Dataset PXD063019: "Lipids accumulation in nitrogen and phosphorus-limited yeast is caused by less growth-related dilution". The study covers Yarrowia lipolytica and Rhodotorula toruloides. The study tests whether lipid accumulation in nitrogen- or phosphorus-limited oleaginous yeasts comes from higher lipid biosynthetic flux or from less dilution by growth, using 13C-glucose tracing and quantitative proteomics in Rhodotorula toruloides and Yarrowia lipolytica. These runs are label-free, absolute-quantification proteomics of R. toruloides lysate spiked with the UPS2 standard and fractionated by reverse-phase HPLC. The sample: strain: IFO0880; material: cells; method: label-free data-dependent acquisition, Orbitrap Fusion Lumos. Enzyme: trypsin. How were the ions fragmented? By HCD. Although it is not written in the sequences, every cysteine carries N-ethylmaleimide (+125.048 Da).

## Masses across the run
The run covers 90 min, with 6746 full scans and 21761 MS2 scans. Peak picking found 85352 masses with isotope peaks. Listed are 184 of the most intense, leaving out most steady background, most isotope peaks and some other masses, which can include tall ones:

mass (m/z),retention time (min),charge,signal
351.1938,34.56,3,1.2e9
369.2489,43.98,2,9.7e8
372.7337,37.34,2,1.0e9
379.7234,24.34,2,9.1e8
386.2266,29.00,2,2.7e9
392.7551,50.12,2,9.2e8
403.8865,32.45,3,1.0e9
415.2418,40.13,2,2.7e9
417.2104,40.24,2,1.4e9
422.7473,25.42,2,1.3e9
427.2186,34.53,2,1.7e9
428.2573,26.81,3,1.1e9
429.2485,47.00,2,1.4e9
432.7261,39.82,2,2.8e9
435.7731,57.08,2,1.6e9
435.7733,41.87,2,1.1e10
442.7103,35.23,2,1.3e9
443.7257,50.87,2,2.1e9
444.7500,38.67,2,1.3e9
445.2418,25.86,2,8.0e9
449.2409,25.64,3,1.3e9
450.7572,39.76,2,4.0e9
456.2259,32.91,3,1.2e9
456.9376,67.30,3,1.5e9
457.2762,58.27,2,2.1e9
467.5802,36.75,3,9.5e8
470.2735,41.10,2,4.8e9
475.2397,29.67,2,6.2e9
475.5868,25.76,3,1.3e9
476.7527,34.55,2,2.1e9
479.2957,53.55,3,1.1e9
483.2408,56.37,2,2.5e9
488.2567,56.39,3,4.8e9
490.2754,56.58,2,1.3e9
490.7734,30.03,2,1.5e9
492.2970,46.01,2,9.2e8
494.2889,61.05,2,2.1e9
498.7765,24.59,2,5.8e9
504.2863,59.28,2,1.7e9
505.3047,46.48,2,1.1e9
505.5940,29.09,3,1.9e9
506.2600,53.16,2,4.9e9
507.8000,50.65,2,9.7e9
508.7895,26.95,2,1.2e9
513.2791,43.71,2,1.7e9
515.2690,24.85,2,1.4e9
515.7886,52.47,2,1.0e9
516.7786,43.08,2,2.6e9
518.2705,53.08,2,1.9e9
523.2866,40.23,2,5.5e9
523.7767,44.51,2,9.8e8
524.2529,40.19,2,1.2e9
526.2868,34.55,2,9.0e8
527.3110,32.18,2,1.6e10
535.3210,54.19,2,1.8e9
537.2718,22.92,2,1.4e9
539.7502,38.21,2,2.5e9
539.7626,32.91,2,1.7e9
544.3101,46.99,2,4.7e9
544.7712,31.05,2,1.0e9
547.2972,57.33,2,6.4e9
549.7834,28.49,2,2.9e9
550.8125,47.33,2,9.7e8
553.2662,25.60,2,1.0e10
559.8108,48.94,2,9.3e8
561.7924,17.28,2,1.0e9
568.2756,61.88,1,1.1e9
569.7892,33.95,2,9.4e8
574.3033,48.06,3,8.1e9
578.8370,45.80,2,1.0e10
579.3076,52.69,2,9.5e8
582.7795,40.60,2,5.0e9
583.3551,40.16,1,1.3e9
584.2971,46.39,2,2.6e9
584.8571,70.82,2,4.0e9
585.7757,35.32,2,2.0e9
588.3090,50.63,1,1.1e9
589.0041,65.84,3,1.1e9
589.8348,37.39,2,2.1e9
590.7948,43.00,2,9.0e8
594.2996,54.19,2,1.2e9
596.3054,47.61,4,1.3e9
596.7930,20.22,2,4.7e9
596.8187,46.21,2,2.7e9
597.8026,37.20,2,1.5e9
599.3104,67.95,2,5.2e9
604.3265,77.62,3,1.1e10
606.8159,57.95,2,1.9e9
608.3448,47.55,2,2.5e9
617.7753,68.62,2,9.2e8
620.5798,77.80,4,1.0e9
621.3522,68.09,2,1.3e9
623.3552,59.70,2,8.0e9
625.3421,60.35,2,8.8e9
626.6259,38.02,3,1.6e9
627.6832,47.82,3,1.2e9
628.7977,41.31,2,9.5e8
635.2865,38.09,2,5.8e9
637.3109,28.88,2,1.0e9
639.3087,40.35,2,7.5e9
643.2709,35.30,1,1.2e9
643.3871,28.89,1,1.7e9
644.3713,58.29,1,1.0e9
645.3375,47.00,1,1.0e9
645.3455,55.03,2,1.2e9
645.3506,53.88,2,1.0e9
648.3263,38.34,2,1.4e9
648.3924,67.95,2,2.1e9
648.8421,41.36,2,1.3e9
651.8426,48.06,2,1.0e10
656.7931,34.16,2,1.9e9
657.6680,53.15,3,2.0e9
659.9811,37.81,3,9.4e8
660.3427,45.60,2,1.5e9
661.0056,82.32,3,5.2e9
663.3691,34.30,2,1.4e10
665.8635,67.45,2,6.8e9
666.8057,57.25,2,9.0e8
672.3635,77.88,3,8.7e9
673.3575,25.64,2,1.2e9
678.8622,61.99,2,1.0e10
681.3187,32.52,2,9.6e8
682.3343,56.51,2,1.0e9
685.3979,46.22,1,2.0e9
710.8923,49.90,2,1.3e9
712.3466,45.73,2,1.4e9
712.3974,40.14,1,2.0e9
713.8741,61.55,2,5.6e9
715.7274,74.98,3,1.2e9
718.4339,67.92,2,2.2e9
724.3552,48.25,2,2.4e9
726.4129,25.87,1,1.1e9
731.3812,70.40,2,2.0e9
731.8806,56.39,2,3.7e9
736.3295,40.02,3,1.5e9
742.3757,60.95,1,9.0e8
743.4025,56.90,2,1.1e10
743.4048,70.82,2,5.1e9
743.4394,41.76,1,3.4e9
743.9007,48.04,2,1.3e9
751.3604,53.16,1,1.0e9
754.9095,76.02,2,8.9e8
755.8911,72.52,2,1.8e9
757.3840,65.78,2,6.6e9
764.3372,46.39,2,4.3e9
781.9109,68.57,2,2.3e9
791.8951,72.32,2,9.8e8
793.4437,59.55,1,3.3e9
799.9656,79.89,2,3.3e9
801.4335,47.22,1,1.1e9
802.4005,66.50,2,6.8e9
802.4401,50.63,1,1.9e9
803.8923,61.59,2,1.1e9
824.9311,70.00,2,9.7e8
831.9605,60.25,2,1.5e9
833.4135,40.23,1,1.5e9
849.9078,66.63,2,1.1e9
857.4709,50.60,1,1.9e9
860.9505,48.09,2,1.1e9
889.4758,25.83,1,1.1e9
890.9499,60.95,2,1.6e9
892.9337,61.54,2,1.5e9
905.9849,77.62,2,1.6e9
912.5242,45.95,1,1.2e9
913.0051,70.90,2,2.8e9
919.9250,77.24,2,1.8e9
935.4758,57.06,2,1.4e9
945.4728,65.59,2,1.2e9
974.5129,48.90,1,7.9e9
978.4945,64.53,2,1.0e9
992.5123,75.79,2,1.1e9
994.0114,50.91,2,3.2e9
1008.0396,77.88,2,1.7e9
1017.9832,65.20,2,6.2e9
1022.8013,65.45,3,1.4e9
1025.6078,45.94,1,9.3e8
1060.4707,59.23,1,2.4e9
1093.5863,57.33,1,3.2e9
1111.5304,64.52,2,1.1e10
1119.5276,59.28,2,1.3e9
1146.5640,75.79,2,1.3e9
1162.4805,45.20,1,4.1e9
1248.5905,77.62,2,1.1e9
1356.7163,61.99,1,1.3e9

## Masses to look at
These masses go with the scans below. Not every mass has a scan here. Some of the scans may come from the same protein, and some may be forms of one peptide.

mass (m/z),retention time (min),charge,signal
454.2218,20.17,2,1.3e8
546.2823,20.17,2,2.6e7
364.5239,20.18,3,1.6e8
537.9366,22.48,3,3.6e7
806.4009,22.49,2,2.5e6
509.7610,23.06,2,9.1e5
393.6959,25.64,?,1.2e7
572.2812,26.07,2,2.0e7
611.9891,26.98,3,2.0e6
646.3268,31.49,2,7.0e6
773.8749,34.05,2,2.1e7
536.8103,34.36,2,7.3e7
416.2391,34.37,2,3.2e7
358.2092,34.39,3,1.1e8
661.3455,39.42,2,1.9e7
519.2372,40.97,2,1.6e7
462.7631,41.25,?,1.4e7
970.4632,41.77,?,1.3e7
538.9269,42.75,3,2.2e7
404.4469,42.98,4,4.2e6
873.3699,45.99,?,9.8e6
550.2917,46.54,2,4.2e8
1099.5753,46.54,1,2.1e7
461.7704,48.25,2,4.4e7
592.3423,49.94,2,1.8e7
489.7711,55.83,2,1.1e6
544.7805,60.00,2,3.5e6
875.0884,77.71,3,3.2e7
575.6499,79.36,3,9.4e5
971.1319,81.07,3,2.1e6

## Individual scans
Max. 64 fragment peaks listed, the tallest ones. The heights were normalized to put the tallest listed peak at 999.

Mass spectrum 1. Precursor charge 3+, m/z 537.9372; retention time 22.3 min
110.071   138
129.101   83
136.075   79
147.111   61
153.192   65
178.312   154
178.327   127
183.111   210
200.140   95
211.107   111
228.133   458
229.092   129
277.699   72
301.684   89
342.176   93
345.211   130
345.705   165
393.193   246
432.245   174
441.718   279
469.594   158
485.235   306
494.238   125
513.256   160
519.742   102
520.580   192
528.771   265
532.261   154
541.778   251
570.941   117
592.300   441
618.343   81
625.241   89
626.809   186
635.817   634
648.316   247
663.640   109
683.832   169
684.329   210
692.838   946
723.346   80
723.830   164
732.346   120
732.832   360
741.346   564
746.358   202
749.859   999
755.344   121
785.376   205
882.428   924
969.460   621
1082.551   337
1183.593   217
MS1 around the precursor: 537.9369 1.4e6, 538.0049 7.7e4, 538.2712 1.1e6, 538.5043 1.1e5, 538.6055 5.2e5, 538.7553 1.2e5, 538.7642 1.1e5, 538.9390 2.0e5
Assignments:
| m/z | ion |
|---|---|
| 147.111 | y1 |
| 345.211 | y3 |
| 432.245 | y4 |
| 648.316 | y6 |
| 785.376 | y7 |
| 393.193 | y7++ |
| 882.428 | y8 |
| 441.718 | y8++ |
| 969.460 | y9 |
| 485.235 | y9++ |
| 1082.551 | y10 |
| 541.778 | y10++ |
| 1183.593 | y11 |
| 592.300 | y11++ |
| 635.817 | y12++ |
| 692.838 | y13++ |
| 749.859 | y14++ |
| 228.133 | b2 |
| 342.176 | b3 |
| 129.101 | y1-H2O |
| 626.809 | y12-H2O++ |
| 683.832 | y13-H2O++ |
| 684.329 | y13-NH3++ |
| 741.346 | y14-NH3++ |
| 211.107 | b2-NH3 |
| 200.140 | a2 |
| 532.261 | precursor-NH3+++ |
| 229.092 | internal NN |
| 110.071 | imm H |
Peptide matches: {"INNSTLSPHSESPTK": 0.99}

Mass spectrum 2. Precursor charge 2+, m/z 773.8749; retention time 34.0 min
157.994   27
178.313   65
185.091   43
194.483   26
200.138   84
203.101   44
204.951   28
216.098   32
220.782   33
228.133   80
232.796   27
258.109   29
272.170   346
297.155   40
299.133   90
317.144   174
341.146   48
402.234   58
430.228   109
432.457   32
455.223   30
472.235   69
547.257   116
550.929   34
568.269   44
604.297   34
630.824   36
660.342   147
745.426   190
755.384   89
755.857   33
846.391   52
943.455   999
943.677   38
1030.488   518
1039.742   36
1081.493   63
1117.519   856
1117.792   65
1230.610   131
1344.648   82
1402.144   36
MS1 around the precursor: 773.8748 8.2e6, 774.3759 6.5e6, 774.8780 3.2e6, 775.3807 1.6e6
Assignments:
| m/z | ion |
|---|---|
| 547.257 | y6 |
| 660.342 | y7 |
| 943.455 | y10 |
| 472.235 | y10++ |
| 1030.488 | y11 |
| 1117.519 | y12 |
| 1230.610 | y13 |
| 1344.648 | y14 |
| 203.101 | b2 |
| 317.144 | b3 |
| 430.228 | b4 |
| 604.297 | b6 |
| 185.091 | b2-H2O |
| 299.133 | b3-H2O |
| 402.234 | a4 |
| 200.138 | internal NL-CO |
| 216.098 | internal TN |
| 228.133 | internal NL |
| 568.269 | internal PGELGN |
Peptide matches: {"TTNLSSPGELGNSGGR": 0.99}

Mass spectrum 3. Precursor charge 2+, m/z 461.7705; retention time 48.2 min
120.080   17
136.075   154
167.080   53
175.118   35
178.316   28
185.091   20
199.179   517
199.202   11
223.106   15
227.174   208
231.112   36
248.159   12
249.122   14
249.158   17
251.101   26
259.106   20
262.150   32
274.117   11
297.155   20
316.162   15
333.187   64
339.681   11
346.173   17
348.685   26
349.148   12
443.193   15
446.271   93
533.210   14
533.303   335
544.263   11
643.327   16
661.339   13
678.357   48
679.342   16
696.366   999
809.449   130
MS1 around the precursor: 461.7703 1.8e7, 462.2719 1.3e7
Assignments:
| m/z | ion |
|---|---|
| 175.118 | y1 |
| 262.150 | y2 |
| 333.187 | y3 |
| 446.271 | y4 |
| 533.303 | y5 |
| 696.366 | y6 |
| 348.685 | y6++ |
| 809.449 | y7 |
| 227.174 | b2 |
| 316.162 | y3-NH3 |
| 678.357 | y6-H2O |
| 679.342 | y6-NH3 |
| 339.681 | y6-H2O++ |
| 199.179 | a2 |
| 223.106 | internal YS-CO |
| 251.101 | internal YS |
| 136.075 | imm Y |
Peptide matches: {"LLYSLASR": 0.99}

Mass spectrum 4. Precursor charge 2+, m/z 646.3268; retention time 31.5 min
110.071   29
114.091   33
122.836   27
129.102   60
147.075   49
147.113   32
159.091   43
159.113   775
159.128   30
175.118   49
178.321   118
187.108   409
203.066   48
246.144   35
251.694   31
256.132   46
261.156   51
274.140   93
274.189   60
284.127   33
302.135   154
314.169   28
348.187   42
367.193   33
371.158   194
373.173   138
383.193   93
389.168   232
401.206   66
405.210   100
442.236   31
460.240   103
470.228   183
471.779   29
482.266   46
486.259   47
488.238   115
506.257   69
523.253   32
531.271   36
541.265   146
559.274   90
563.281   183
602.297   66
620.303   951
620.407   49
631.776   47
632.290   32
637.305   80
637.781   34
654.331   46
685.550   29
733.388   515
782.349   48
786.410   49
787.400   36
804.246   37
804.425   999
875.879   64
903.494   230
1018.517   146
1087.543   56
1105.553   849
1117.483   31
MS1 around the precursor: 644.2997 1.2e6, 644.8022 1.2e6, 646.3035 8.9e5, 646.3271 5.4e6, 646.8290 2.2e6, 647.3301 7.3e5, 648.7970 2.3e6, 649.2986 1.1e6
Assignments:
| m/z | ion |
|---|---|
| 147.113 | y1 |
| 261.156 | y2 |
| 348.187 | y3 |
| 405.210 | y4 |
| 506.257 | y5 |
| 563.281 | y6 |
| 620.303 | y7 |
| 733.388 | y8 |
| 367.193 | y8++ |
| 804.425 | y9 |
| 903.494 | y10 |
| 1018.517 | y11 |
| 1105.553 | y12 |
| 187.108 | b2 |
| 274.140 | b3 |
| 389.168 | b4 |
| 488.238 | b5 |
| 559.274 | b6 |
| 786.410 | b9 |
| 129.102 | y1-H2O |
| 602.297 | y7-H2O |
| 787.400 | y9-NH3 |
| 1087.543 | y12-H2O |
| 256.132 | b3-H2O |
| 371.158 | b4-H2O |
| 470.228 | b5-H2O |
| 541.265 | b6-H2O |
| 159.113 | a2 |
| 246.144 | a3 |
| 460.240 | a5 |
| 203.066 | internal SD |
| 284.127 | internal VSD-H2O |
| 302.135 | internal VSD |
| 373.173 | internal SDVA |
| 401.206 | internal VSDV |
Peptide matches: {"SVSDVAIGGTGSNK": 0.99}

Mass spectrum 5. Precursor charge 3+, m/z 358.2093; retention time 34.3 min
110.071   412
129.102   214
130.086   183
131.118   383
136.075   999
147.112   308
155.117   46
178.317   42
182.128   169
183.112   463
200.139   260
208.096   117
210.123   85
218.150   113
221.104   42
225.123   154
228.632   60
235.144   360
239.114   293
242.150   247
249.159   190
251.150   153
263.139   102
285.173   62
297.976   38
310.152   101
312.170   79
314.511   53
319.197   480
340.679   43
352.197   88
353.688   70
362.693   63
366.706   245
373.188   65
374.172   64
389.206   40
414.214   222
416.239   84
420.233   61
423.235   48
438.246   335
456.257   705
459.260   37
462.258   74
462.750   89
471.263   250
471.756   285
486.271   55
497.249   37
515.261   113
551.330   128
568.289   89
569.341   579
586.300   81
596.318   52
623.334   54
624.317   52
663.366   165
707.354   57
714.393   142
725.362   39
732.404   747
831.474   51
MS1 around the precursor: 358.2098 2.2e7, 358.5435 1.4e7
Assignments:
| m/z | ion |
|---|---|
| 147.112 | y1 |
| 218.150 | y2 |
| 319.197 | y3 |
| 456.257 | y4 |
| 228.632 | y4++ |
| 569.341 | y5 |
| 285.173 | y5++ |
| 732.404 | y6 |
| 366.706 | y6++ |
| 831.474 | y7 |
| 416.239 | y7++ |
| 242.150 | b2 |
| 129.102 | y1-H2O |
| 130.086 | y1-NH3 |
| 200.139 | y2-H2O |
| 438.246 | y4-H2O |
| 551.330 | y5-H2O |
| 714.393 | y6-H2O |
| 471.263 | y8-H2O++ |
| 471.756 | y8-NH3++ |
| 225.123 | b2-NH3 |
| 486.271 | b4-H2O |
| 221.104 | internal HT-H2O |
| 235.144 | internal VY-CO |
| 239.114 | internal HT |
| 251.150 | internal IH |
| 263.139 | internal VY |
| 310.152 | internal HTA |
| 352.197 | internal IHT |
| 414.214 | internal YIH |
| 423.235 | internal IHTA |
| 515.261 | internal YIHT |
| 110.071 | imm H |
| 136.075 | imm Y |
Peptide matches: {"LQVYIHTAK": 0.99}

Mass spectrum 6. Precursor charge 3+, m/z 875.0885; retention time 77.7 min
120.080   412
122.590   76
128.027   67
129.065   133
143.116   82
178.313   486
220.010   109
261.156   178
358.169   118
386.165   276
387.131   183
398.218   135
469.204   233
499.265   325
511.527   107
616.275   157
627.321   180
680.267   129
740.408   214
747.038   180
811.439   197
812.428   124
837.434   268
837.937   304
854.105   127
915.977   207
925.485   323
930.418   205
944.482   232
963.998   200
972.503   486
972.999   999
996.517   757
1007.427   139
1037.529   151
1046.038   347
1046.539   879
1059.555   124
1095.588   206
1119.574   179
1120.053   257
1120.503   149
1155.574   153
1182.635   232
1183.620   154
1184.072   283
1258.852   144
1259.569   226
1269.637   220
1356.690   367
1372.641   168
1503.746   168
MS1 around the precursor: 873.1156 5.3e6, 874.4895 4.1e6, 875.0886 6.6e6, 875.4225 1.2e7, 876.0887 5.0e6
Assignments:
| m/z | ion |
|---|---|
| 261.156 | y2 |
| 398.218 | y3 |
| 499.265 | y4 |
| 627.321 | y5 |
| 740.408 | y6 |
| 811.439 | y7 |
| 925.485 | y8 |
| 996.517 | y9 |
| 1095.588 | y10 |
| 1182.635 | y11 |
| 1269.637 | y12 |
| 1356.690 | y13 |
| 1503.746 | y14 |
| 837.434 | y16++ |
| 972.503 | y20++ |
| 1046.038 | y21++ |
| 1119.574 | y22++ |
| 129.065 | b2 |
| 386.165 | b5 |
| 680.267 | b7 |
| 1007.427 | b12 |
| 1120.503 | b13 |
| 963.998 | y20-NH3++ |
| 1037.529 | y21-NH3++ |
| 469.204 | b6-CH4SO |
| 616.275 | b7-CH4SO |
| 120.080 | imm F |
| 837.937 | y16++ isotope |
| 972.999 | y20++ isotope |
Peptide matches: {"GAEGAM(ox)FGGGVGLFSSSVANALQTHNK": 0.99}

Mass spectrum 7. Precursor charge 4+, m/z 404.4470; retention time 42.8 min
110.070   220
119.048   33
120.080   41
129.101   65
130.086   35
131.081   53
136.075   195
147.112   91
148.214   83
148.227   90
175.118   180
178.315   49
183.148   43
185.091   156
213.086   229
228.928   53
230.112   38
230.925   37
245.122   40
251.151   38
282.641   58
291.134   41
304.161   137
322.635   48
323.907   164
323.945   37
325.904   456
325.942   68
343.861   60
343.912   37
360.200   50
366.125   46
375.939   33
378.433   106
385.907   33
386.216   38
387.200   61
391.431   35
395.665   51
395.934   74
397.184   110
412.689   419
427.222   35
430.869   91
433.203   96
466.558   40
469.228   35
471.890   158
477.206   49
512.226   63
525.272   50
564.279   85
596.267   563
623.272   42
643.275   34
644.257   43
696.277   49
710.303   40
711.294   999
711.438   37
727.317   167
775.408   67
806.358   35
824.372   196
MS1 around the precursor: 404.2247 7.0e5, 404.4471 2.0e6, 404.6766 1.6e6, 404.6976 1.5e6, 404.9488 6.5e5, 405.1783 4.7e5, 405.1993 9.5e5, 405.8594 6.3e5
Assignments:
| m/z | ion |
|---|---|
| 147.112 | y1 |
| 512.226 | y3 |
| 727.317 | y5 |
| 824.372 | y6 |
| 412.689 | y6++ |
| 469.228 | y7++ |
| 397.184 | y9+++ |
| 430.869 | y10+++ |
| 129.101 | y1-H2O |
| 130.086 | y1-NH3 |
| 710.303 | y5-NH3 |
| 806.358 | y6-H2O |
| 387.200 | b7-H2O++ |
| 564.279 | internal PITDH |
| 110.070 | imm H |
Peptide matches: {"NPITDHLPSQCHK": 0.99}

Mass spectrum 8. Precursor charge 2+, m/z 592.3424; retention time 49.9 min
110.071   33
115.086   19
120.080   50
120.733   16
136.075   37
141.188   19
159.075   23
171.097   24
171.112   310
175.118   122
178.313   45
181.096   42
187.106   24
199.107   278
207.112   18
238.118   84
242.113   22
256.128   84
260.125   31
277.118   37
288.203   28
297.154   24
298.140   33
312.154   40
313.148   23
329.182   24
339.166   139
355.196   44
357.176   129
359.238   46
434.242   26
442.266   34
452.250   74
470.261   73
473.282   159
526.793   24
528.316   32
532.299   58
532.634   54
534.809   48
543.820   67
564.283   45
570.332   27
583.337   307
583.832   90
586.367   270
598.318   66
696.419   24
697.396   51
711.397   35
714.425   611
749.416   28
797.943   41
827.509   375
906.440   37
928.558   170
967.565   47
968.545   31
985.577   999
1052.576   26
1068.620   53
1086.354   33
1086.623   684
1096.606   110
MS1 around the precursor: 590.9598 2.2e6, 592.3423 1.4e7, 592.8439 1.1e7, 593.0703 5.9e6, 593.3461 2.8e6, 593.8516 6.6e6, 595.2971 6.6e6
Assignments:
| m/z | ion |
|---|---|
| 175.118 | y1 |
| 288.203 | y2 |
| 359.238 | y3 |
| 473.282 | y4 |
| 586.367 | y5 |
| 714.425 | y6 |
| 827.509 | y7 |
| 928.558 | y8 |
| 985.577 | y9 |
| 1086.623 | y10 |
| 543.820 | y10++ |
| 199.107 | b2 |
| 256.128 | b3 |
| 357.176 | b4 |
| 470.261 | b5 |
| 598.318 | b6 |
| 711.397 | b7 |
| 697.396 | y6-NH3 |
| 967.565 | y9-H2O |
| 968.545 | y9-NH3 |
| 1068.620 | y10-H2O |
| 534.809 | y10-H2O++ |
| 181.096 | b2-H2O |
| 238.118 | b3-H2O |
| 339.166 | b4-H2O |
| 452.250 | b5-H2O |
| 171.112 | a2 |
| 329.182 | a4 |
| 442.266 | a5 |
| 583.337 | precursor-H2O++ |
| 583.832 | precursor-NH3++ |
| 159.075 | internal TG |
| 242.113 | internal TGT-H2O |
| 260.125 | internal TGT |
Peptide matches: {"PTGTIQLNAIR": 0.99}

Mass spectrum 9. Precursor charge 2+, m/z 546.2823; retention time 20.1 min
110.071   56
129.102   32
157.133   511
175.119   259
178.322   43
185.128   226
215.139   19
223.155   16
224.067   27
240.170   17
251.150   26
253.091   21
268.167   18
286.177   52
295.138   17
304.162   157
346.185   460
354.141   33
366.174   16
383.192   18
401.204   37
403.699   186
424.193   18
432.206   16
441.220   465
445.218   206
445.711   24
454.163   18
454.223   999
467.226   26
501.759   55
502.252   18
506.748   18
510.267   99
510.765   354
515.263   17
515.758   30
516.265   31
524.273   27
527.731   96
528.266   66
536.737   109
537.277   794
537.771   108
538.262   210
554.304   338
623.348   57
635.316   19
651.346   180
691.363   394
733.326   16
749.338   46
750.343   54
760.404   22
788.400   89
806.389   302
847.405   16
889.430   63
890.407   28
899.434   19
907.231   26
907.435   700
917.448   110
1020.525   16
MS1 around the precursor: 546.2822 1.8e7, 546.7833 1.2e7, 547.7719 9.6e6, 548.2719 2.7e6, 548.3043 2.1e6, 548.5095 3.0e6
Assignments:
| m/z | ion |
|---|---|
| 175.119 | y1 |
| 304.162 | y2 |
| 441.220 | y3 |
| 554.304 | y4 |
| 691.363 | y5 |
| 346.185 | y5++ |
| 806.389 | y6 |
| 403.699 | y6++ |
| 907.435 | y7 |
| 454.223 | y7++ |
| 1020.525 | y8 |
| 510.765 | y8++ |
| 185.128 | b2 |
| 286.177 | b3 |
| 401.204 | b4 |
| 538.262 | b5 |
| 651.346 | b6 |
| 788.400 | b7 |
| 917.448 | b8 |
| 424.193 | y3-NH3 |
| 889.430 | y7-H2O |
| 890.407 | y7-NH3 |
| 445.218 | y7-H2O++ |
| 445.711 | y7-NH3++ |
| 501.759 | y8-H2O++ |
| 502.252 | y8-NH3++ |
| 268.167 | b3-H2O |
| 383.192 | b4-H2O |
| 899.434 | b8-H2O |
| 157.133 | a2 |
| 510.267 | a5 |
| 623.348 | a6 |
| 537.277 | precursor-H2O++ |
| 537.771 | precursor-NH3++ |
| 215.139 | internal LT |
| 223.155 | internal HI-CO |
| 251.150 | internal HI |
| 253.091 | internal DH |
| 354.141 | internal TDH |
| 366.174 | internal DHI |
| 467.226 | internal LTDH |
| 110.071 | imm H |
Peptide matches: {"ALTDHIHER": 0.99}

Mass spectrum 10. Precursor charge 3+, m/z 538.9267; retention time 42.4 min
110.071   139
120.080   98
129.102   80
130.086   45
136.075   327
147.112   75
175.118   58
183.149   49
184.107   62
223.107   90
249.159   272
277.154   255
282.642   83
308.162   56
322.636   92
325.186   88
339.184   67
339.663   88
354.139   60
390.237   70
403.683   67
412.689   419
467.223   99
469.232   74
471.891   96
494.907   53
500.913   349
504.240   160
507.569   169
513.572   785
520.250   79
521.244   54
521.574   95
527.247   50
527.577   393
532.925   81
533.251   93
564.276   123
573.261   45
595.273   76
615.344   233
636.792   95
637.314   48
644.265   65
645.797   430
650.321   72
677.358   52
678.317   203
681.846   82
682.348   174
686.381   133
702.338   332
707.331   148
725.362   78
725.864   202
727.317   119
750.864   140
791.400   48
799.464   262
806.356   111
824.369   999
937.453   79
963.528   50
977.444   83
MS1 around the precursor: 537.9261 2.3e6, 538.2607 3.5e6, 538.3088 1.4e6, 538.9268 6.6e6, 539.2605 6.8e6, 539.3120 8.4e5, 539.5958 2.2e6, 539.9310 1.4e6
The same neutral mass as scan 7, at another charge and at about the same time. The peaks in common include that scan's y1, y5, y6, y6++ and y7++.
Assignments:
| m/z | ion |
|---|---|
| 147.112 | y1 |
| 727.317 | y5 |
| 824.369 | y6 |
| 412.689 | y6++ |
| 937.453 | y7 |
| 469.232 | y7++ |
| 595.273 | y9++ |
| 645.797 | y10++ |
| 702.338 | y11++ |
| 750.864 | y12++ |
| 500.913 | y12+++ |
| 325.186 | b3 |
| 678.317 | b6 |
| 339.663 | b6++ |
| 791.400 | b7 |
| 129.102 | y1-H2O |
| 130.086 | y1-NH3 |
| 806.356 | y6-H2O |
| 403.683 | y6-H2O++ |
| 636.792 | y10-H2O++ |
| 308.162 | b3-NH3 |
| 184.107 | a2 |
| 650.321 | a6 |
| 532.925 | precursor-H2O+++ |
| 533.251 | precursor-NH3+++ |
| 354.139 | internal TDH |
| 467.223 | internal ITDH |
| 564.276 | internal PITDH |
| 677.358 | internal PITDHL |
| 110.071 | imm H |
Peptide matches: {"NPITDHLPSQCHK": 0.99}

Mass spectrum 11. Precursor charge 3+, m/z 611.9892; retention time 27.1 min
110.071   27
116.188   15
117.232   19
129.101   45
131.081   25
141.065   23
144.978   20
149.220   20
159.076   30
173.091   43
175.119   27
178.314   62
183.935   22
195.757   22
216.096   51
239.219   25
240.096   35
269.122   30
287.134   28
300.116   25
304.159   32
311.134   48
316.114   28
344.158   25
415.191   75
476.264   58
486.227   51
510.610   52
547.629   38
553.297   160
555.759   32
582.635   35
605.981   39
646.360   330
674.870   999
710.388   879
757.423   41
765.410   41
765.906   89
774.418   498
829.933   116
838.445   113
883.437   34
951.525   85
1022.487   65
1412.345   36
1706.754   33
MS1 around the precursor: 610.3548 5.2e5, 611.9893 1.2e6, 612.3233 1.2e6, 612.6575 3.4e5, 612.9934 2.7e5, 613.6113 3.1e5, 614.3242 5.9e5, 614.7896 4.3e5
Assignments:
| m/z | ion |
|---|---|
| 175.119 | y1 |
| 757.423 | y7 |
| 951.525 | y9 |
| 476.264 | y9++ |
| 646.360 | y12++ |
| 674.870 | y13++ |
| 710.388 | y14++ |
| 774.418 | y15++ |
| 838.445 | y16++ |
| 159.076 | b2 |
| 287.134 | b3 |
| 415.191 | b4 |
| 486.227 | b5 |
| 883.437 | b9 |
| 765.410 | y15-H2O++ |
| 765.906 | y15-NH3++ |
| 829.933 | y16-NH3++ |
| 141.065 | b2-H2O |
| 269.122 | b3-H2O |
| 131.081 | a2 |
| 605.981 | precursor-H2O+++ |
| 216.096 | internal SQ |
| 344.158 | internal SQQ |
Peptide matches: {"ASQQAGPSRPPPSTSPLR": 0.90}

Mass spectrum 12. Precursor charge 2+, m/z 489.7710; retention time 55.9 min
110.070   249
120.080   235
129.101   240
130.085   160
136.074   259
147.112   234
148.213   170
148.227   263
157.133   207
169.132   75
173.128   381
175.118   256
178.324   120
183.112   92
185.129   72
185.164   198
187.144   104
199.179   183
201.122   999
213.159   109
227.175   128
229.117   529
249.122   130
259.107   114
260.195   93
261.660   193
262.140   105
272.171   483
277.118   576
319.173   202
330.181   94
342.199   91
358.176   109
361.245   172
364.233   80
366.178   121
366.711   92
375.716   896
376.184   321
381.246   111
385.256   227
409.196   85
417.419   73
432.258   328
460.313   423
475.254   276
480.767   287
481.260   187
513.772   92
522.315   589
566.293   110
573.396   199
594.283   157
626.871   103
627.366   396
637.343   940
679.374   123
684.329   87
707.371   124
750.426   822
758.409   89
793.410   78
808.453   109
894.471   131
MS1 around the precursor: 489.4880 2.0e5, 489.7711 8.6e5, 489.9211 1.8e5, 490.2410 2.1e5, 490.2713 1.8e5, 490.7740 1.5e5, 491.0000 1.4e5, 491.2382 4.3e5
Assignments:
| m/z | ion |
|---|---|
| 175.118 | y1 |
| 272.171 | y2 |
| 385.256 | y3 |
| 522.315 | y4 |
| 261.660 | y4++ |
| 637.343 | y5 |
| 319.173 | y5++ |
| 750.426 | y6 |
| 375.716 | y6++ |
| 432.258 | y7++ |
| 229.117 | b2 |
| 342.199 | b3 |
| 594.283 | b5 |
| 707.371 | b6 |
| 366.711 | y6-H2O++ |
| 201.122 | a2 |
| 566.293 | a5 |
| 679.374 | a6 |
| 480.767 | precursor-H2O++ |
| 481.260 | precursor-NH3++ |
| 199.179 | internal LL-CO |
| 227.175 | internal LL |
| 366.178 | internal LDH |
| 110.070 | imm H |
Peptide matches: {"DLLDHLPR": 0.99}

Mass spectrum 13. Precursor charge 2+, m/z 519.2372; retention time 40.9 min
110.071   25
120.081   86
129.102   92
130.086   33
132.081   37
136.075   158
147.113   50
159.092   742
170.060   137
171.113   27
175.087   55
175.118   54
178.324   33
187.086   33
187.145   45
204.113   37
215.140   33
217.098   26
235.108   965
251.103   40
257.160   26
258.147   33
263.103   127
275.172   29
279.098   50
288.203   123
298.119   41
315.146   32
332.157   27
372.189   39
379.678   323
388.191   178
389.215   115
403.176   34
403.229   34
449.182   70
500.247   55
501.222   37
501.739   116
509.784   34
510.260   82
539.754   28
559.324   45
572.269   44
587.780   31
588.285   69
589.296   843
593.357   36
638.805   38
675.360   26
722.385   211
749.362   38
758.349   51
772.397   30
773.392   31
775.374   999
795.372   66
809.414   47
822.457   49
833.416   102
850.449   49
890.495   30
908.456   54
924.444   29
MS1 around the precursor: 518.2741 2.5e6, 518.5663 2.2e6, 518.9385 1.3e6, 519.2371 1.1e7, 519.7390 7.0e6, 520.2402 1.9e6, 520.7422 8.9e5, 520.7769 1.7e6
Assignments:
| m/z | ion |
|---|---|
| 147.113 | y1 |
| 275.172 | y2 |
| 389.215 | y3 |
| 589.296 | y5 |
| 775.374 | y6 |
| 388.191 | y6++ |
| 263.103 | b2 |
| 449.182 | b3 |
| 129.102 | y1-H2O |
| 130.086 | y1-NH3 |
| 257.160 | y2-H2O |
| 258.147 | y2-NH3 |
| 372.189 | y3-NH3 |
| 500.247 | y4-H2O |
| 572.269 | y5-NH3 |
| 758.349 | y6-NH3 |
| 379.678 | y6-NH3++ |
| 235.108 | a2 |
| 120.081 | imm F |
| 159.092 | imm W |
Peptide matches: {"DFWAENQK": 0.75}

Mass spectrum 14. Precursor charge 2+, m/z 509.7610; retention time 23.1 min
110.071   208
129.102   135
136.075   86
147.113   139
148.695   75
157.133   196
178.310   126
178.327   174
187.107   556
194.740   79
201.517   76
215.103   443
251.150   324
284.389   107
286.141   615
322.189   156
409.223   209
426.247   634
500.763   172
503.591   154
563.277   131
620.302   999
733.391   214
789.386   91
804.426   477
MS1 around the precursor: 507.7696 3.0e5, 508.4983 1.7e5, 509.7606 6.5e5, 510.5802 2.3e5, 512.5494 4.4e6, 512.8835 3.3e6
Relative to scan 4, this peptide measures about 273.13 Da lighter. Recurring here: scan 4's y1, y6, y7, y8 and y9. Moved by the same mass: that scan's b5 to 215.103 (b2 here), b6 to 286.141 (b3 here).
Assignments:
| m/z | ion |
|---|---|
| 147.113 | y1 |
| 563.277 | y6 |
| 620.302 | y7 |
| 733.391 | y8 |
| 804.426 | y9 |
| 215.103 | b2 |
| 286.141 | b3 |
| 129.102 | y1-H2O |
| 187.107 | a2 |
| 500.763 | precursor-H2O++ |
Peptide matches: {"DVAIGGTGSNK": 0.99}

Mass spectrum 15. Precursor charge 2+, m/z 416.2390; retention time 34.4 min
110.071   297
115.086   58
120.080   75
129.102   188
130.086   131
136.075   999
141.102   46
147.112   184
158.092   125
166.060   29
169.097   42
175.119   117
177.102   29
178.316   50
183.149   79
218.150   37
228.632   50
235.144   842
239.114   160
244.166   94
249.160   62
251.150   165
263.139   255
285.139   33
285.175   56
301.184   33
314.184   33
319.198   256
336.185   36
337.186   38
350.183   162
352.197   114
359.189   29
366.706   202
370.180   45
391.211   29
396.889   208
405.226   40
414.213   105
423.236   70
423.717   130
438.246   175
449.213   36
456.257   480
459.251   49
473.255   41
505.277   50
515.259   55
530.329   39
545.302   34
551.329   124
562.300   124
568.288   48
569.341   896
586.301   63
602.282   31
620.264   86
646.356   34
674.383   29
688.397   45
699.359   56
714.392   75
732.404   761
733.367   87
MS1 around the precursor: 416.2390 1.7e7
Relative to scan 5, the neutral mass is about 241.14 Da lighter. The two peak together, so the shorter may have broken off the longer in the ion source. The peaks in common include that scan's y2, y3, y4, y4++, y5, y5++, y6 and y6++.
Assignments:
| m/z | ion |
|---|---|
| 147.112 | y1 |
| 218.150 | y2 |
| 319.198 | y3 |
| 456.257 | y4 |
| 228.632 | y4++ |
| 569.341 | y5 |
| 285.175 | y5++ |
| 732.404 | y6 |
| 366.706 | y6++ |
| 263.139 | b2 |
| 129.102 | y1-H2O |
| 130.086 | y1-NH3 |
| 301.184 | y3-H2O |
| 438.246 | y4-H2O |
| 551.329 | y5-H2O |
| 714.392 | y6-H2O |
| 235.144 | a2 |
| 239.114 | internal HT |
| 251.150 | internal IH |
| 352.197 | internal IHT |
| 414.213 | internal YIH |
| 423.236 | internal IHTA |
| 515.259 | internal YIHT |
| 110.071 | imm H |
| 136.075 | imm Y |
Peptide matches: {"VYIHTAK": 0.99}

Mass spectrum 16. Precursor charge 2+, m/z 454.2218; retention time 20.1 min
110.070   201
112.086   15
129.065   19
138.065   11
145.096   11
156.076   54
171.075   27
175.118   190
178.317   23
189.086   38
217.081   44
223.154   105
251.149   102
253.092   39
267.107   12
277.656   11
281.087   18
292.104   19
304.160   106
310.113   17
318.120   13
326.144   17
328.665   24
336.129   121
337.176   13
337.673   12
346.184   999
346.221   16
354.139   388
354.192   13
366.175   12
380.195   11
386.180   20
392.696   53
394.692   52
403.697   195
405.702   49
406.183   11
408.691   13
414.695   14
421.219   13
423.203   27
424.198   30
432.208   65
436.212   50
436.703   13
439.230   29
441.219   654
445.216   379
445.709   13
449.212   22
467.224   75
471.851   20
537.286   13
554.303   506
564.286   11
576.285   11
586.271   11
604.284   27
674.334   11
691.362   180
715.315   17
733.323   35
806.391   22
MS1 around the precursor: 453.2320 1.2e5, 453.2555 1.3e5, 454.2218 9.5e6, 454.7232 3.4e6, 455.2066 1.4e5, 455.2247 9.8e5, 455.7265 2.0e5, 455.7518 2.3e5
Compared with scan 9, the neutral mass is about 184.12 Da lighter. The two peak together, so the shorter may have broken off the longer in the ion source. Shared peaks include that scan's y1, y2, y3, y4, y5, y5++, y6 and y6++. Moved by the same mass: scan 9's b4 to 217.081 (b2 here), b5 to 354.139 (b3 here), b6 to 467.224 (b4 here), b7 to 604.284 (b5 here), b8 to 733.323 (b6 here).
Assignments:
| m/z | ion |
|---|---|
| 175.118 | y1 |
| 304.160 | y2 |
| 441.219 | y3 |
| 554.303 | y4 |
| 277.656 | y4++ |
| 691.362 | y5 |
| 346.184 | y5++ |
| 806.391 | y6 |
| 403.697 | y6++ |
| 217.081 | b2 |
| 354.139 | b3 |
| 467.224 | b4 |
| 604.284 | b5 |
| 733.323 | b6 |
| 674.334 | y5-NH3 |
| 337.176 | y5-H2O++ |
| 337.673 | y5-NH3++ |
| 394.692 | y6-H2O++ |
| 336.129 | b3-H2O |
| 449.212 | b4-H2O |
| 586.271 | b5-H2O |
| 715.315 | b6-H2O |
| 189.086 | a2 |
| 326.144 | a3 |
| 439.230 | a4 |
| 576.285 | a5 |
| 445.216 | precursor-H2O++ |
| 445.709 | precursor-NH3++ |
| 223.154 | internal HI-CO |
| 251.149 | internal HI |
| 253.092 | internal DH |
| 267.107 | internal HE |
| 366.175 | internal DHI |
| 110.070 | imm H |
| 112.086 | imm R-NH3 |
Peptide matches: {"TDHIHER": 0.99}

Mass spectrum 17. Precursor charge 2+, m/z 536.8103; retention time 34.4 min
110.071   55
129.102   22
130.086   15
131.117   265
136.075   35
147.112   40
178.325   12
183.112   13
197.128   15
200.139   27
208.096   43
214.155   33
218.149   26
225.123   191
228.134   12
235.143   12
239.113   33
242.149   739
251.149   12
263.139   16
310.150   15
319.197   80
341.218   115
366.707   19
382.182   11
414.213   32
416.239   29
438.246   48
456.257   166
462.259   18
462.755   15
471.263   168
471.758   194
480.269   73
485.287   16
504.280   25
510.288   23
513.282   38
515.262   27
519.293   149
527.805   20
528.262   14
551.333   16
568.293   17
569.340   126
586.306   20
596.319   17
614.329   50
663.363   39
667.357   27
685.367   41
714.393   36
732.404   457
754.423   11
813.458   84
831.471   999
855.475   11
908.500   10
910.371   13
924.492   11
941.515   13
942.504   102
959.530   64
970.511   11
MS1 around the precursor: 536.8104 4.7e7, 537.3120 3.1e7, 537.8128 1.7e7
Same neutral mass as scan 5, in a different charge state and at about the same time. Shared peaks include scan 5's y2, y3, y4, y5, y6, y6++, y7 and y7++.
Assignments:
| m/z | ion |
|---|---|
| 147.112 | y1 |
| 218.149 | y2 |
| 319.197 | y3 |
| 456.257 | y4 |
| 569.340 | y5 |
| 732.404 | y6 |
| 366.707 | y6++ |
| 831.471 | y7 |
| 416.239 | y7++ |
| 959.530 | y8 |
| 480.269 | y8++ |
| 242.149 | b2 |
| 341.218 | b3 |
| 504.280 | b4 |
| 754.423 | b6 |
| 855.475 | b7 |
| 129.102 | y1-H2O |
| 130.086 | y1-NH3 |
| 200.139 | y2-H2O |
| 438.246 | y4-H2O |
| 551.333 | y5-H2O |
| 714.393 | y6-H2O |
| 813.458 | y7-H2O |
| 941.515 | y8-H2O |
| 942.504 | y8-NH3 |
| 471.263 | y8-H2O++ |
| 471.758 | y8-NH3++ |
| 225.123 | b2-NH3 |
| 908.500 | b8-H2O |
| 214.155 | a2 |
| 527.805 | precursor-H2O++ |
| 228.134 | internal QV |
| 235.143 | internal VY-CO |
| 239.113 | internal HT |
| 251.149 | internal IH |
| 263.139 | internal VY |
| 310.150 | internal HTA |
| 414.213 | internal YIH |
| 513.282 | internal VYIH |
| 515.262 | internal YIHT |
| 110.071 | imm H |
| 136.075 | imm Y |
Peptide matches: {"LQVYIHTAK": 0.99}

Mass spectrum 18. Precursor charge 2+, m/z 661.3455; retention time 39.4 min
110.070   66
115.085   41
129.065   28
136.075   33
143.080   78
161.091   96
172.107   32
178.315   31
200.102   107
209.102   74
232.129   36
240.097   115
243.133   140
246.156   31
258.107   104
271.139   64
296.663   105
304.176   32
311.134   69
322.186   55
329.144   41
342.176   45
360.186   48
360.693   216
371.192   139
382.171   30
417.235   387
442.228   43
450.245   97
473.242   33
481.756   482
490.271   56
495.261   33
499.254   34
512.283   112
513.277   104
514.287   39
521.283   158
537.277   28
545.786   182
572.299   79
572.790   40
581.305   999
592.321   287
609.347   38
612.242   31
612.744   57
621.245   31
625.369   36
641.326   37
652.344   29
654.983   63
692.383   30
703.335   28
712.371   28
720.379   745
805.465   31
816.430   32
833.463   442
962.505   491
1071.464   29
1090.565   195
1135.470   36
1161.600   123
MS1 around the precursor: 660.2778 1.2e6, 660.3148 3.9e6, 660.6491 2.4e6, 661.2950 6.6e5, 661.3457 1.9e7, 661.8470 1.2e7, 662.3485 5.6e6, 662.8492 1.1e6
Assignments:
| m/z | ion |
|---|---|
| 161.091 | y2 |
| 232.129 | y3 |
| 360.186 | y4 |
| 209.102 | b2 |
| 322.186 | b3 |
| 450.245 | b4 |
| 521.283 | b5 |
| 592.321 | b6 |
| 296.663 | b6++ |
| 720.379 | b7 |
| 360.693 | b7++ |
| 833.463 | b8 |
| 417.235 | b8++ |
| 962.505 | b9 |
| 481.756 | b9++ |
| 1090.565 | b10 |
| 545.786 | b10++ |
| 1161.600 | b11 |
| 581.305 | b11++ |
| 143.080 | y2-H2O |
| 342.176 | y4-H2O |
| 304.176 | b3-H2O |
| 816.430 | b8-NH3 |
| 473.242 | b9-NH3++ |
| 537.277 | b10-NH3++ |
| 572.299 | b11-H2O++ |
| 572.790 | b11-NH3++ |
| 692.383 | a7 |
| 805.465 | a8 |
| 652.344 | precursor-H2O++ |
| 172.107 | internal QA-CO |
| 200.102 | internal QA |
| 240.097 | internal EQ-H2O |
| 243.133 | internal LE |
| 258.107 | internal EQ |
| 271.139 | internal QAA |
| 311.134 | internal EQA-H2O |
| 329.144 | internal EQA |
| 371.192 | internal QLE |
| 442.228 | internal AQLE |
| 499.254 | internal QLEQ |
| 110.070 | imm H |
Peptide matches: {"HAIQAAQLEQAAA": 0.99}

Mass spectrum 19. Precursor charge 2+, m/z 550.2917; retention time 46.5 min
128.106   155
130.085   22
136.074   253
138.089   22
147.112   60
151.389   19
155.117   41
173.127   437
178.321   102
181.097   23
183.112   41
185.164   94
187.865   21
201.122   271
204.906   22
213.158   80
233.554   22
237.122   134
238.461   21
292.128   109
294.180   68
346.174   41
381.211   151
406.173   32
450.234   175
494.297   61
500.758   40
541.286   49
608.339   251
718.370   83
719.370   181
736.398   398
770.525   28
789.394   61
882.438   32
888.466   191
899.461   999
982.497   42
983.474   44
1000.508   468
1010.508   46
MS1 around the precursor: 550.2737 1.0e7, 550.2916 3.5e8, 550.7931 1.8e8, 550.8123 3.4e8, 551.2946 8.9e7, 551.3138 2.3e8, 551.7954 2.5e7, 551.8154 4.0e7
Assignments:
| m/z | ion |
|---|---|
| 147.112 | y1 |
| 294.180 | y2 |
| 381.211 | y3 |
| 494.297 | y4 |
| 608.339 | y5 |
| 736.398 | y6 |
| 899.461 | y7 |
| 450.234 | y7++ |
| 1000.508 | y8 |
| 500.758 | y8++ |
| 201.122 | b2 |
| 719.370 | b6 |
| 130.085 | y1-NH3 |
| 882.438 | y7-NH3 |
| 982.497 | y8-H2O |
| 983.474 | y8-NH3 |
| 183.112 | b2-H2O |
| 346.174 | b3-H2O |
| 173.127 | a2 |
| 541.286 | precursor-H2O++ |
| 292.128 | internal YQ |
| 406.173 | internal YQN |
| 136.074 | imm Y |
Peptide matches: {"VTYQNLSFK": 0.99}

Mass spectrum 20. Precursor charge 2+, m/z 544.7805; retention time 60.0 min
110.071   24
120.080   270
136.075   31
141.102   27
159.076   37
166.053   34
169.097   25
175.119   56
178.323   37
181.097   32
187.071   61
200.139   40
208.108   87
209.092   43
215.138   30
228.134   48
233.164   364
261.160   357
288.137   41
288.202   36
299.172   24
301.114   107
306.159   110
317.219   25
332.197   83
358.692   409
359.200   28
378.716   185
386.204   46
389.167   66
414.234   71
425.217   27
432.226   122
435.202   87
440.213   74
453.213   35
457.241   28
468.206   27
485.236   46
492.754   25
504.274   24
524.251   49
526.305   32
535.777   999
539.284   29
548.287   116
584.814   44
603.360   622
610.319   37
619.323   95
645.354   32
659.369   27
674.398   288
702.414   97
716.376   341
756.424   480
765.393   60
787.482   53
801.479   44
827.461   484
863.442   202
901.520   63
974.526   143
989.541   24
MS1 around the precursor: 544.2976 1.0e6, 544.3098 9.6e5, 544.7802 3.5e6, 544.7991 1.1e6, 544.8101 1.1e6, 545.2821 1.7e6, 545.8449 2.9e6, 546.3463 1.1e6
Assignments:
| m/z | ion |
|---|---|
| 175.119 | y1 |
| 306.159 | y2 |
| 435.202 | y3 |
| 548.287 | y4 |
| 619.323 | y5 |
| 716.376 | y6 |
| 358.692 | y6++ |
| 863.442 | y7 |
| 432.226 | y7++ |
| 208.108 | b2-H2O |
| 209.092 | b2-NH3 |
| 453.213 | b4-NH3 |
| 524.251 | b5-NH3 |
| 765.393 | b7-H2O |
| 535.777 | precursor-H2O++ |
| 141.102 | internal PA-CO |
| 169.097 | internal PA |
| 526.305 | internal PFPAL |
| 120.080 | imm F |
Peptide matches: {"QPFPALEMR": 0.99}

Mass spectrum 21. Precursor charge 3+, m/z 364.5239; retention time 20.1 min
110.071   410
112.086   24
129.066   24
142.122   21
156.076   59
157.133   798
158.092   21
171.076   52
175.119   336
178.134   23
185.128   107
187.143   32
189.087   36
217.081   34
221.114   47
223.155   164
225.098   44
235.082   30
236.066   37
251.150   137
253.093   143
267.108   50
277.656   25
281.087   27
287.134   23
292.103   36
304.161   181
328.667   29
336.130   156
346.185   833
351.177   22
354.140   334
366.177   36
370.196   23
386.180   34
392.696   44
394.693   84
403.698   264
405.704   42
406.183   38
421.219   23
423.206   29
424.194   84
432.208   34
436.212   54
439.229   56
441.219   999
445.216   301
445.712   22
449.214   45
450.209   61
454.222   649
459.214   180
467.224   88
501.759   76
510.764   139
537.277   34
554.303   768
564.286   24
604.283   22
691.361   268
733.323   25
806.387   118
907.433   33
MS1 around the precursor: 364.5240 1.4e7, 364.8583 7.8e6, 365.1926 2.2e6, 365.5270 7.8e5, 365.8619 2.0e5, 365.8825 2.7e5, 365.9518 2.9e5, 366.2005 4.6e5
The same neutral mass as scan 9, in a different charge state and at about the same time. The peaks in common include scan 9's y4, y5, y5++, y6, y6++, y7, y7++ and y8++.
Assignments:
| m/z | ion |
|---|---|
| 175.119 | y1 |
| 304.161 | y2 |
| 441.219 | y3 |
| 221.114 | y3++ |
| 554.303 | y4 |
| 277.656 | y4++ |
| 691.361 | y5 |
| 346.185 | y5++ |
| 806.387 | y6 |
| 403.698 | y6++ |
| 907.433 | y7 |
| 454.222 | y7++ |
| 510.764 | y8++ |
| 185.128 | b2 |
| 158.092 | y1-NH3 |
| 287.134 | y2-NH3 |
| 423.206 | y3-H2O |
| 424.194 | y3-NH3 |
| 537.277 | y4-NH3 |
| 394.693 | y6-H2O++ |
| 445.216 | y7-H2O++ |
| 445.712 | y7-NH3++ |
| 501.759 | y8-H2O++ |
| 157.133 | a2 |
| 189.087 | internal TD-CO |
| 217.081 | internal TD |
| 223.155 | internal HI-CO |
| 225.098 | internal DH-CO |
| 251.150 | internal HI |
| 253.093 | internal DH |
| 267.108 | internal HE |
| 336.130 | internal TDH-H2O |
| 354.140 | internal TDH |
| 366.177 | internal DHI |
| 467.224 | internal LTDH |
| 110.071 | imm H |
| 112.086 | imm R-NH3 |
Peptide matches: {"ALTDHIHER": 0.99}

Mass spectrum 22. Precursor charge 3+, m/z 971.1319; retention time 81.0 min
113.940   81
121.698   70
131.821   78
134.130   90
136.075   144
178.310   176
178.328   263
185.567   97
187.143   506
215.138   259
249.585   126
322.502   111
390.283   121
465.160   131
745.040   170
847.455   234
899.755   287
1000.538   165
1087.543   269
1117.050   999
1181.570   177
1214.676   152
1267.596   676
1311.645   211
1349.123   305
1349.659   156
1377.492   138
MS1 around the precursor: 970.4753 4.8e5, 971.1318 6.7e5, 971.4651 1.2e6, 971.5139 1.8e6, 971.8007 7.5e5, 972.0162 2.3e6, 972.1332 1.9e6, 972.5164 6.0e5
Assignments:
| m/z | ion |
|---|---|
| 1087.543 | y10 |
| 1311.645 | y12 |
| 847.455 | y16++ |
| 1117.050 | y20++ |
| 1181.570 | y21++ |
| 1267.596 | y23++ |
| 1349.123 | y24++ |
| 899.755 | y24+++ |
| 215.138 | b2 |
| 187.143 | a2 |
| 465.160 | internal YGDE |
| 136.075 | imm Y |
Peptide matches: {"TIYGDEPCDVVAIVSHPEGQTPVMTK": 0.90}

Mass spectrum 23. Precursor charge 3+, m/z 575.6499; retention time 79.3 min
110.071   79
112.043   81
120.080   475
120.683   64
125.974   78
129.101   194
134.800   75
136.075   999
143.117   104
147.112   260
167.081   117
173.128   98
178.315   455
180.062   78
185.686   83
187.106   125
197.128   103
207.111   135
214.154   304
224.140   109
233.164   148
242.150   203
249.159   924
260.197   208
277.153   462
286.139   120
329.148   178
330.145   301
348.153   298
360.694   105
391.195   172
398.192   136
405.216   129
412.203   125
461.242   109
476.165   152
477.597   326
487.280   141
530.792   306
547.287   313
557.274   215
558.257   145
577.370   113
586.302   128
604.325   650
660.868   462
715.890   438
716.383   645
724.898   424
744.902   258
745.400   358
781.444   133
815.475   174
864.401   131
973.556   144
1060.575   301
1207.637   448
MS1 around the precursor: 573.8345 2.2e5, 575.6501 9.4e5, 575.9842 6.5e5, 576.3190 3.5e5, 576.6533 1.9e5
Assignments:
| m/z | ion |
|---|---|
| 147.112 | y1 |
| 260.197 | y2 |
| 577.370 | y5 |
| 815.475 | y7 |
| 973.556 | y9 |
| 487.280 | y9++ |
| 1060.575 | y10 |
| 530.792 | y10++ |
| 1207.637 | y11 |
| 604.325 | y11++ |
| 660.868 | y12++ |
| 724.898 | y13++ |
| 781.444 | y14++ |
| 277.153 | b2 |
| 405.216 | b3 |
| 129.101 | y1-H2O |
| 715.890 | y13-H2O++ |
| 716.383 | y13-NH3++ |
| 249.159 | a2 |
| 214.154 | internal LQ-CO |
| 242.150 | internal LQ |
| 110.071 | imm H |
| 120.080 | imm F |
| 136.075 | imm Y |
Peptide matches: {"YLQIFSSATHFAVLK": 0.99}

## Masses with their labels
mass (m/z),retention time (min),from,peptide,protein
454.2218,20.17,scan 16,TDHIHER,acetylglutamate kinase (A0A0K3CIA0)
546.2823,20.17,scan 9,ALTDHIHER,acetylglutamate kinase (A0A0K3CIA0)
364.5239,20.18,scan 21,ALTDHIHER,acetylglutamate kinase (A0A0K3CIA0)
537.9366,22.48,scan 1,INNSTLSPHSESPTK,VASt domain-containing protein (A0A0K3CJ17)
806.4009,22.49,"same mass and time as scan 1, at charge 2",INNSTLSPHSESPTK,VASt domain-containing protein (A0A0K3CJ17)
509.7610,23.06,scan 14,DVAIGGTGSNK,Ribosomal protein (A0A2T0AAZ1)
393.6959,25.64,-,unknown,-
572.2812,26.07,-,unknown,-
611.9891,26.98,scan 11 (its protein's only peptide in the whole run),ASQQAGPSRPPPSTSPLR,FGENESH: predicted gene_1.752 protein (A0A0K3CCJ9) (rests on one peptide)
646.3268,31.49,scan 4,SVSDVAIGGTGSNK,Ribosomal protein (A0A2T0AAZ1)
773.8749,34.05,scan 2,TTNLSSPGELGNSGGR,VASt domain-containing protein (A0A0K3CJ17)
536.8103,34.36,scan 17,LQVYIHTAK,RHTO0S08e00540g1_1 (A0A061B1K1)
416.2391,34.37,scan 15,VYIHTAK,RHTO0S08e00540g1_1 (A0A061B1K1)
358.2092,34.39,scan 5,LQVYIHTAK,RHTO0S08e00540g1_1 (A0A061B1K1)
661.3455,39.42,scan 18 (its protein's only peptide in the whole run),HAIQAAQLEQAAA,Phosphodiesterase (A0A0K3CSJ4) (rests on one peptide)
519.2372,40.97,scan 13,DFWAENQK (uncertain),"VASt domain-containing protein (A0A0K3CJ17), if the peptide is right"
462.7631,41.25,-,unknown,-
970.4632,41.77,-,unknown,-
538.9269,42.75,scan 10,NPITDHLPSQCHK,RHTO0S08e00540g1_1 (A0A061B1K1)
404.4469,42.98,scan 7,NPITDHLPSQCHK,RHTO0S08e00540g1_1 (A0A061B1K1)
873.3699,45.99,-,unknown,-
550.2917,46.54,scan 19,VTYQNLSFK,acetylglutamate kinase (A0A0K3CIA0)
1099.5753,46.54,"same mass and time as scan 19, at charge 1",VTYQNLSFK,acetylglutamate kinase (A0A0K3CIA0)
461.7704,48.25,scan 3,LLYSLASR,acetylglutamate kinase (A0A0K3CIA0)
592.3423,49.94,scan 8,PTGTIQLNAIR,Ribosomal protein (A0A2T0AAZ1)
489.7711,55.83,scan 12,DLLDHLPR,acetylglutamate kinase (A0A0K3CIA0)
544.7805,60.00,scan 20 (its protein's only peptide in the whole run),QPFPALEMR,Golgi-body localization protein domain-domain containing protein (A0A0K3CTQ6) (rests on one peptide)
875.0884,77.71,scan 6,GAEGAM(ox)FGGGVGLFSSSVANALQTHNK,Ribosomal protein (A0A2T0AAZ1)
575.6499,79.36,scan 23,YLQIFSSATHFAVLK,acetylglutamate kinase (A0A0K3CIA0)
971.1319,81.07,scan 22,TIYGDEPCDVVAIVSHPEGQTPVMTK,acetylglutamate kinase (A0A0K3CIA0)

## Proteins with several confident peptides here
- Scans 1 and 2: 2 peptides of VASt domain-containing protein (FGENESH: predicted gene_8.201, A0A0K3CJ17). These scans cover residues 120-135 and 252-266 of its 1100 residues. Scan 13 may belong here too.
- Scans 3, 9, 12, 16, 19, 21, 22 and 23: 7 peptides of acetylglutamate kinase (FGENESH: predicted gene_10.67, A0A0K3CIA0). These scans cover residues 83-90, 96-110, 322-329, 408-433, 621-629 and 765-773 of its 909 residues.
- Scans 4, 6, 8 and 14: 4 peptides of Ribosomal protein (AAT19DRAFT_14200, A0A2T0AAZ1). These scans cover residues 43-69, 340-350 and 490-503 of its 533 residues.
- Scans 5, 7, 10, 15 and 17: 3 peptides of RHTO0S08e00540g1_1 (RHTO0S_08e00540g, A0A061B1K1). These scans cover residues 156-164 and 211-223 of its 298 residues.